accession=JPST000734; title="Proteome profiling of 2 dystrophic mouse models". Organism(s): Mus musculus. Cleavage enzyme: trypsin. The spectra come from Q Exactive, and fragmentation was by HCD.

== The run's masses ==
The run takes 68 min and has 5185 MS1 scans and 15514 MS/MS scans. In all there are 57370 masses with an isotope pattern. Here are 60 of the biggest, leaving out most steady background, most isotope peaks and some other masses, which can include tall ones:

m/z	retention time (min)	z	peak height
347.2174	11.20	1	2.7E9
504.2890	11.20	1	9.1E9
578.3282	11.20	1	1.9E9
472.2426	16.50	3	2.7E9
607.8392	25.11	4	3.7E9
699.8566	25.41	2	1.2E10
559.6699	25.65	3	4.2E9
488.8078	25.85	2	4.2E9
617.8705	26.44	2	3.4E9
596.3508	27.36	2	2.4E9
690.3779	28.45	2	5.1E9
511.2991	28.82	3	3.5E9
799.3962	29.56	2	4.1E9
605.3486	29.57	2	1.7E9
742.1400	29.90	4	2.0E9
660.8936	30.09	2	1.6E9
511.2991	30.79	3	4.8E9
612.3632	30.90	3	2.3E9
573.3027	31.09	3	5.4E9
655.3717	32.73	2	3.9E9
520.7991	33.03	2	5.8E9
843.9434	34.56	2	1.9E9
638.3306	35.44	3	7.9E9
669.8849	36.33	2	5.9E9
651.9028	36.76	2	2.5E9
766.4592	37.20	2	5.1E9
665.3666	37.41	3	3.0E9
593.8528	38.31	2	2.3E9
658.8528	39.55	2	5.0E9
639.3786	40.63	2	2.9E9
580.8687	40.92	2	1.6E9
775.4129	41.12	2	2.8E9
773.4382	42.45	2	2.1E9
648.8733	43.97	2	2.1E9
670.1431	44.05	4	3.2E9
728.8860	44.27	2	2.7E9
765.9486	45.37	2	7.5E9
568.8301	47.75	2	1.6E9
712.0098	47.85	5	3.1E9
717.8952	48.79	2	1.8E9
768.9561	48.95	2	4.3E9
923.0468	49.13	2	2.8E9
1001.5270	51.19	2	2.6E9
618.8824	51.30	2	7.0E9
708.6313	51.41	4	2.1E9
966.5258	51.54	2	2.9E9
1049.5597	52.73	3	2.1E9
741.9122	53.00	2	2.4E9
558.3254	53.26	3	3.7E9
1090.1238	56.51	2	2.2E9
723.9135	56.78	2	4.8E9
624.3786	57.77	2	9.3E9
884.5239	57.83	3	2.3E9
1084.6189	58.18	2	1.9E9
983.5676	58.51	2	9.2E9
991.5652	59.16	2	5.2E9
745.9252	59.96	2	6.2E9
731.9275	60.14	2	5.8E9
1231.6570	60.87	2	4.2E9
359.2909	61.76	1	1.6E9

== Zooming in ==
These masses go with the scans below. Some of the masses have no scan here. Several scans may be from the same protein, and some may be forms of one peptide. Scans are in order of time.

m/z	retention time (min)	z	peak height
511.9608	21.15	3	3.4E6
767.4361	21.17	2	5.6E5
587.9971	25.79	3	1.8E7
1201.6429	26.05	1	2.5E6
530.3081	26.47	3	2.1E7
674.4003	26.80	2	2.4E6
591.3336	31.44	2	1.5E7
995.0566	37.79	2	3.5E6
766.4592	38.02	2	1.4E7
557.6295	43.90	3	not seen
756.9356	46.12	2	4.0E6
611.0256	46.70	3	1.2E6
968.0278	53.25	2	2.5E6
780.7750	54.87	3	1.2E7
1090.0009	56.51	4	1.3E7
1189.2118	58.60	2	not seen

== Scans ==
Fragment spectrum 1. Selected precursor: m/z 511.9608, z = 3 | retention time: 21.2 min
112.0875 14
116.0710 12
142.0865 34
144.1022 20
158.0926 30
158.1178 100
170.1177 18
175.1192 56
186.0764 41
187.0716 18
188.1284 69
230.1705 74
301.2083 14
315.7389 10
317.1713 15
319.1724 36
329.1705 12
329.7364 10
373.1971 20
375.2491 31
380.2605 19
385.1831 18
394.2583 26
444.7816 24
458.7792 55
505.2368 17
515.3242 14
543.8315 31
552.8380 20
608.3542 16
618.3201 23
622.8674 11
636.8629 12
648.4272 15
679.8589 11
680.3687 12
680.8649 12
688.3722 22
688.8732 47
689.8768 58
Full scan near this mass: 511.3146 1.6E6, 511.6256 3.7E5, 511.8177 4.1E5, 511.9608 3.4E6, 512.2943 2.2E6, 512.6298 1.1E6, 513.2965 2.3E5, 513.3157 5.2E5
Suggested sequence: (tmt)-AK(tmt)EELGEGSR [0.99]
Labelled peaks: Imm-R-NH3 (112.09), y1-NH3 (158.09), y1 (175.12), intact tag (230.17), b1 (301.21), y3 (319.17), b2²⁺ (329.74), b3²⁺ (394.26), b4²⁺ (458.78), y5 (505.24), b5²⁺ (515.32), b6²⁺ (543.83), b7²⁺ (608.35), y6 (618.32), b8²⁺ (636.86)

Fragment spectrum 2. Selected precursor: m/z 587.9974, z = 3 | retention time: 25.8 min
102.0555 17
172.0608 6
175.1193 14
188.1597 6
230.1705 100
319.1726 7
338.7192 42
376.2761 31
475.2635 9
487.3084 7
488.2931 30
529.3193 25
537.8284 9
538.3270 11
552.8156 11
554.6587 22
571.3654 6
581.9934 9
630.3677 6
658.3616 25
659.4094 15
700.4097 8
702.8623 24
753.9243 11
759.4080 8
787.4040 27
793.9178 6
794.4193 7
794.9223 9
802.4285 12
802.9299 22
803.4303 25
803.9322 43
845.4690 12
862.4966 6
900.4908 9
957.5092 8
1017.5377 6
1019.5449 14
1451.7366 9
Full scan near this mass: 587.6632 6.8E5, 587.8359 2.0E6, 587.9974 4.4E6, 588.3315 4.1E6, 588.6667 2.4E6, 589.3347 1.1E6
Suggested sequence: (tmt)-AK(succ)EELGEGSRK(tmt) [0.90]
Labelled peaks: Imm-E (102.06), intact tag (230.17), y4²⁺ (338.72), y1 (376.28), y7²⁺ (488.29), b2 (529.32), y8²⁺ (552.82), parent-H2O³⁺ (581.99), a3 (630.37), b3 (658.36), y4-NH3 (659.41), a4 (759.41), b4 (787.40), y6-NH3 (845.47), y6 (862.50), b5 (900.49), b6 (957.51)

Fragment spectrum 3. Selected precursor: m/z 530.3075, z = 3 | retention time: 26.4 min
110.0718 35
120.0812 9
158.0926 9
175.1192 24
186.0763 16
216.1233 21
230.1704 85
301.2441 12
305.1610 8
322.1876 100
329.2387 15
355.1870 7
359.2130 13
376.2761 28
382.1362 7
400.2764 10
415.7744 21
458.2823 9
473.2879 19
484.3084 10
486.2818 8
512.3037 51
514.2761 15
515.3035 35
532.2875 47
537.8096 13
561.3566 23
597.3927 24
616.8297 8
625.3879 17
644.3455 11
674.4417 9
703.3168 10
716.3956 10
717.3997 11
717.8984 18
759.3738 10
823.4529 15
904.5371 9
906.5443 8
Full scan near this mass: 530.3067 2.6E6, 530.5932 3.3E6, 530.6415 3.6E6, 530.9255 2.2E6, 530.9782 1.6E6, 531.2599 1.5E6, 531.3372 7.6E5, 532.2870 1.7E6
Suggested sequence: (tmt)-VADEDRLGQK(tmt) [0.99]
Labelled peaks: intact tag (230.17), a1 (301.24), b1 (329.24), y1 (376.28), b2 (400.28), y5²⁺ (415.77), y6²⁺ (473.29), b3 (515.30), y7²⁺ (537.81), y3 (561.36), b4 (644.35), y4 (674.44), b5 (759.37)

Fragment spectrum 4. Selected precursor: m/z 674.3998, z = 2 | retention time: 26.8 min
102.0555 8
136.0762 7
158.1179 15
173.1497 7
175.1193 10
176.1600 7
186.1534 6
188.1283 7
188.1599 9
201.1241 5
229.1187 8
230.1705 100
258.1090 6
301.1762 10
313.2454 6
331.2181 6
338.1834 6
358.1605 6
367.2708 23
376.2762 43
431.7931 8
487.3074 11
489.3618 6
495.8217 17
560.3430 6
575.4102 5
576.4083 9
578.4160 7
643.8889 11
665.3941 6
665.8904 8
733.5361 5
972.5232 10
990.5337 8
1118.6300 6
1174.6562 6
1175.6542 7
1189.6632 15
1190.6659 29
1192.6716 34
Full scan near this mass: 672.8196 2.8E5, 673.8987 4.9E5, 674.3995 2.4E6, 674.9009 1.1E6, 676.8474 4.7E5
Suggested sequence: unassigned

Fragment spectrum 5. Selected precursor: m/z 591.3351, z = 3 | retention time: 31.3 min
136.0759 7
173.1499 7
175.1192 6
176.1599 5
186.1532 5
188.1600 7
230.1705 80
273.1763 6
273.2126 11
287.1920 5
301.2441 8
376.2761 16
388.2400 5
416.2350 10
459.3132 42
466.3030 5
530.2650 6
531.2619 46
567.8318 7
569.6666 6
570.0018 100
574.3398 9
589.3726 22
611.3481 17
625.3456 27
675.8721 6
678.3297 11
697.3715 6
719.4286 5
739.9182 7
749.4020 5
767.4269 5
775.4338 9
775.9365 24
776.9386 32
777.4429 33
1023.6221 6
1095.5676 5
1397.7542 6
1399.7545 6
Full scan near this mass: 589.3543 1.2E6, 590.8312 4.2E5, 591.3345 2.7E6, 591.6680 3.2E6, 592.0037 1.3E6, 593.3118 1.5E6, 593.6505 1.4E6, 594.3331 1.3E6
Suggested sequence: (tmt)-GEDFVK(tmt)N(deam)M(ox)K(tmt) [0.90]
Labelled peaks: intact tag (230.17), b1 (287.19), y1 (376.28), a2 (388.24), b2 (416.24), y2-CH4SO (459.31), b3 (531.26), b6²⁺ (567.83), parent-CH4SO³⁺ (570.00), y3-CH4SO (574.34), b7²⁺ (625.35), b4 (678.33), internal DFVK(tmt) (719.43)

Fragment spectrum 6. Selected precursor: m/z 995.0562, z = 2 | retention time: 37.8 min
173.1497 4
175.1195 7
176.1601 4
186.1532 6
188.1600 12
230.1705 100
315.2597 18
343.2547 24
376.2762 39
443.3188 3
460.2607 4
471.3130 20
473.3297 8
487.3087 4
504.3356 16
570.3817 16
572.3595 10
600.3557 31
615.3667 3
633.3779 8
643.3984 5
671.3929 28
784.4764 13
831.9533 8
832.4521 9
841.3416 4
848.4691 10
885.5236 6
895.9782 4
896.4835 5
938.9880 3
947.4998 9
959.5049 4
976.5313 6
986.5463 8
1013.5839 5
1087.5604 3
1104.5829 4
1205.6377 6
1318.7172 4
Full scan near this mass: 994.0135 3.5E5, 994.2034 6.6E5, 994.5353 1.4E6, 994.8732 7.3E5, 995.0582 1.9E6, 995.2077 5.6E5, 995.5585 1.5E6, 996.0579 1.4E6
Suggested sequence: (tmt)-IQEALTQQSQEQK(tmt) [0.99]
Labelled peaks: intact tag (230.17), a1 (315.26), b1 (343.25), y1 (376.28), a2 (443.32), b2 (471.31), y2-NH3 (487.31), y2 (504.34), a3 (572.36), b3 (600.36), y3-H2O (615.37), y3 (633.38), a4 (643.40), b4 (671.39), b5 (784.48), y5 (848.47), b6 (885.52), y6-NH3 (959.50), y6 (976.53), parent-NH3²⁺ (986.55), b7 (1013.58), y7-NH3 (1087.56), y7 (1104.58), y8 (1205.64), y9 (1318.72)

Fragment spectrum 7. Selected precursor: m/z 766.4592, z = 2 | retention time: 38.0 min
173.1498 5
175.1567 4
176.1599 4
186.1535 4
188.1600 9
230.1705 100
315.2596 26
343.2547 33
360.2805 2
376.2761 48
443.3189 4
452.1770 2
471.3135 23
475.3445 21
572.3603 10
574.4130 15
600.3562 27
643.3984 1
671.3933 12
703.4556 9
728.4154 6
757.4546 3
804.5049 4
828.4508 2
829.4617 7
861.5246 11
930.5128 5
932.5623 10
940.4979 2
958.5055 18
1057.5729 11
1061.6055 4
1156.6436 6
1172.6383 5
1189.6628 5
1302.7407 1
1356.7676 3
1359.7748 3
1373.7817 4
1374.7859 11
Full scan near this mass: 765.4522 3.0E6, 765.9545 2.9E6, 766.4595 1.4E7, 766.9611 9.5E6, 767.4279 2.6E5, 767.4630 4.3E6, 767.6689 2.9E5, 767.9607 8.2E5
Suggested sequence: (tmt)-IQEAGTEVVK(tmt) [0.99]
Labelled peaks: intact tag (230.17), a1 (315.26), b1 (343.25), y1 (376.28), a2 (443.32), b2 (471.31), y2 (475.34), a3 (572.36), y3 (574.41), b3 (600.36), a4 (643.40), b4 (671.39), y4 (703.46), b5 (728.42), parent-H2O²⁺ (757.45), y5 (804.50), b6 (829.46), y6 (861.52), a7 (930.51), y7 (932.56), b7-H2O (940.50), b7 (958.51), b8 (1057.57), y8 (1061.61), b9 (1156.64), y9-NH3 (1172.64), y9 (1189.66)

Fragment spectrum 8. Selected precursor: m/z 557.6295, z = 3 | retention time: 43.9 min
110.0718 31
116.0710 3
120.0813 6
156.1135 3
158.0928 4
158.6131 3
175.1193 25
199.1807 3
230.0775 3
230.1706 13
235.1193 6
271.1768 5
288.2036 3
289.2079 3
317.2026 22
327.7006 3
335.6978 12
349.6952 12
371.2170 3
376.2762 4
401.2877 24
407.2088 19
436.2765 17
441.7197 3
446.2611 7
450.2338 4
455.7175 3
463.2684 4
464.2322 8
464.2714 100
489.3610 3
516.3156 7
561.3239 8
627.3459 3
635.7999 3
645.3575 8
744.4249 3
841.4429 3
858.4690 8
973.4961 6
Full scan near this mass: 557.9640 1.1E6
Suggested sequence: (tmt)-SFPHDNVEDLIR [0.99]
Labelled peaks: Imm-H (110.07), Imm-F (120.08), y1-NH3 (158.09), y1 (175.12), internal DN (230.08), intact tag (230.17), internal PH (235.12), y2-NH3 (271.18), y2 (288.20), a1 (289.21), b1 (317.20), b4²⁺ (349.70), y3 (401.29), b5²⁺ (407.21), a2 (436.28), b2-H2O (446.26), b6-NH3²⁺ (455.72), b6²⁺ (464.23), b2 (464.27), y4 (516.32), b3 (561.32), y5-H2O (627.35), b9²⁺ (635.80), y5 (645.36), y6 (744.42), y7-NH3 (841.44), y7 (858.47), y8 (973.50)

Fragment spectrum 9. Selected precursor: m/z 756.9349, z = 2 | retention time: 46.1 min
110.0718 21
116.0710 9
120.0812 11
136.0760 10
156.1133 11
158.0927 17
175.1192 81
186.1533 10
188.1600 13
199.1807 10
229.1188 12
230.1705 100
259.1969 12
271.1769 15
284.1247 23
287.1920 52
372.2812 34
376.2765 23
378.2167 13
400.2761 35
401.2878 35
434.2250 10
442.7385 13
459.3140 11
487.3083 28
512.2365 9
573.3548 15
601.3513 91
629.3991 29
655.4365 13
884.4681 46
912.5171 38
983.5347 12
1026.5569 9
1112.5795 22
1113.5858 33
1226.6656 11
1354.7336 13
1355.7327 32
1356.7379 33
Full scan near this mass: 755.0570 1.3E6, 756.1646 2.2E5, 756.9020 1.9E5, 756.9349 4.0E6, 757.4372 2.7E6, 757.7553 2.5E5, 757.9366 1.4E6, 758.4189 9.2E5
Suggested sequence: (tmt)-GLSNPGEVEILR [0.99]
Labelled peaks: y1-NH3 (158.09), y1 (175.12), internal EV (229.12), intact tag (230.17), a1 (259.20), y2-NH3 (271.18), internal PGE (284.12), b1 (287.19), a2 (372.28), b2 (400.28), y3 (401.29), a3 (459.31), b3 (487.31), internal PGEVE (512.24), a4 (573.35), b4 (601.35), y5 (629.40), b7 (884.47), y8 (912.52), b8 (983.53), y9 (1026.56), b9 (1112.58), y10 (1113.59), y11 (1226.67)

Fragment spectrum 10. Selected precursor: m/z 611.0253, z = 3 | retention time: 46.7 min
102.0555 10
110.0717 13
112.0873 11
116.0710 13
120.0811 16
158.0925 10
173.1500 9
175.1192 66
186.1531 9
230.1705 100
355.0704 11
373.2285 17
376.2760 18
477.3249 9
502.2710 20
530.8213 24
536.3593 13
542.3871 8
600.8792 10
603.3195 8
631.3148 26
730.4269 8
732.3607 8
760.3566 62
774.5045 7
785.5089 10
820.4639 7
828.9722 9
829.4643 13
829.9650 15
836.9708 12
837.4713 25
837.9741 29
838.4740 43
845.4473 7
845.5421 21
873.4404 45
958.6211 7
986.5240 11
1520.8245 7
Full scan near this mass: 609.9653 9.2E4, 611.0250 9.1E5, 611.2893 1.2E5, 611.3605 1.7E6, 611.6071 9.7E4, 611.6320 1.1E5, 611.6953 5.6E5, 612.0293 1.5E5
Suggested sequence: no confident match

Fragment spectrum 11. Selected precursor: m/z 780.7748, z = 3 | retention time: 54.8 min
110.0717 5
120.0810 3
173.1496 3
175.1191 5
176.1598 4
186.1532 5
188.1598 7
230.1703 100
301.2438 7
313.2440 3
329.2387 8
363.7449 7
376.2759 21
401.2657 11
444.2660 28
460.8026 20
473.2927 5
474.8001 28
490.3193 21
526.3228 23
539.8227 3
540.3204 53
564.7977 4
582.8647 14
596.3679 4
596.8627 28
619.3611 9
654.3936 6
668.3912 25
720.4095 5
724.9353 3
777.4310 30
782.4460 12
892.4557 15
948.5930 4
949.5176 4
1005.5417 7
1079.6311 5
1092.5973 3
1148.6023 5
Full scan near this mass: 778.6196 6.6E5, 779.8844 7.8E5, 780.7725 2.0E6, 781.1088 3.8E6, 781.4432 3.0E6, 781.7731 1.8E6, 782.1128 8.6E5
Suggested sequence: (tmt)-VDK(tmt)FMIE(me)LDGTENK(tmt) [0.90]
Labelled peaks: Imm-F (120.08), intact tag (230.17), a1 (301.24), b1 (329.24), y1 (376.28), b3²⁺ (401.27), b2 (444.27), y2-NH3 (473.29), b4²⁺ (474.80), y2 (490.32), b5²⁺ (540.32), b6²⁺ (596.86), y3 (619.36), b7²⁺ (668.39), y4 (720.41), b8²⁺ (724.94), y5 (777.43), b9²⁺ (782.45), y6 (892.46), b4 (948.59), y7 (1005.54), b5 (1079.63), y8 (1148.60)

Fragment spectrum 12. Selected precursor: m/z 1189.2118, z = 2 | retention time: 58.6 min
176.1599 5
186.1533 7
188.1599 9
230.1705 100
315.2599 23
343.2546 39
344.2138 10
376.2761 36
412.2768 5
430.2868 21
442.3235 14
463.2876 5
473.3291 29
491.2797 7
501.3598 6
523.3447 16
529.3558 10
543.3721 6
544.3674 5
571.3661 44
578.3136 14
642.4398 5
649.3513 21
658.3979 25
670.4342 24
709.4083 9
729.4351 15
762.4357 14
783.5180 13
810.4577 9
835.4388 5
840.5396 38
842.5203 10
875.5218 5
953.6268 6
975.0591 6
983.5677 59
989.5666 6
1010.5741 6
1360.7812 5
Suggested sequence: (tmt)-IVEVLGIPPAPM(ox)LEQAPK(tmt) as its M+1 isotope [0.85]
Labelled peaks: intact tag (230.17), a1 (315.26), b1 (343.25), y1 (376.28), b2 (442.32), y2 (473.33), a3 (543.37), y3 (544.37), b3 (571.37), a4 (642.44), b4 (670.43), b5 (783.52), b6 (840.54), b7 (953.63)

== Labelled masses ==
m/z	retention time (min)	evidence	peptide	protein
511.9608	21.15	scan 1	(tmt)-AK(tmt)EELGEGSR	Tmem38a
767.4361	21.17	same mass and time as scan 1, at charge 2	(tmt)-AK(tmt)EELGEGSR	Tmem38a
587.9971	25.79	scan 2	(tmt)-AK(succ)EELGEGSRK(tmt)	Tmem38a
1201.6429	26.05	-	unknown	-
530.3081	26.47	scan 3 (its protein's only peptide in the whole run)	(tmt)-VADEDRLGQK(tmt)	Rcsd1 (rests on one peptide)
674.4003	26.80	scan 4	unknown	-
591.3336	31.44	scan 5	(tmt)-GEDFVK(tmt)N(deam)M(ox)K(tmt)	Mdh2
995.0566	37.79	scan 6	(tmt)-IQEALTQQSQEQK(tmt)	Ccdc91
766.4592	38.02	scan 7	(tmt)-IQEAGTEVVK(tmt)	Mdh2
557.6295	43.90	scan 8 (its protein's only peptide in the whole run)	(tmt)-SFPHDNVEDLIR	Asb8 (rests on one peptide)
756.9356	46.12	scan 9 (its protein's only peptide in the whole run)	(tmt)-GLSNPGEVEILR	Rxrb (rests on one peptide)
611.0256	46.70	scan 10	unknown	-
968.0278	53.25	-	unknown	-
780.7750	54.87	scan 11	(tmt)-VDK(tmt)FMIE(me)LDGTENK(tmt)	Eno3
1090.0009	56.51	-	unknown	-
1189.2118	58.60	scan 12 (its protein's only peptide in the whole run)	(tmt)-IVEVLGIPPAPM(ox)LEQAPK(tmt) as its M+1 isotope	Dyrk1b (rests on one peptide)

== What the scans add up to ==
- Scans 1 and 2: 2 peptides of Trimeric intracellular cation channel type A (Tmem38a, Q3TMP8). These scans cover residues 281-291 of its 298 residues.
- Scans 5 and 7: 2 peptides of Malate dehydrogenase, mitochondrial (Mdh2, P08249). These scans cover residues 230-239 and 330-338 of its 338 residues.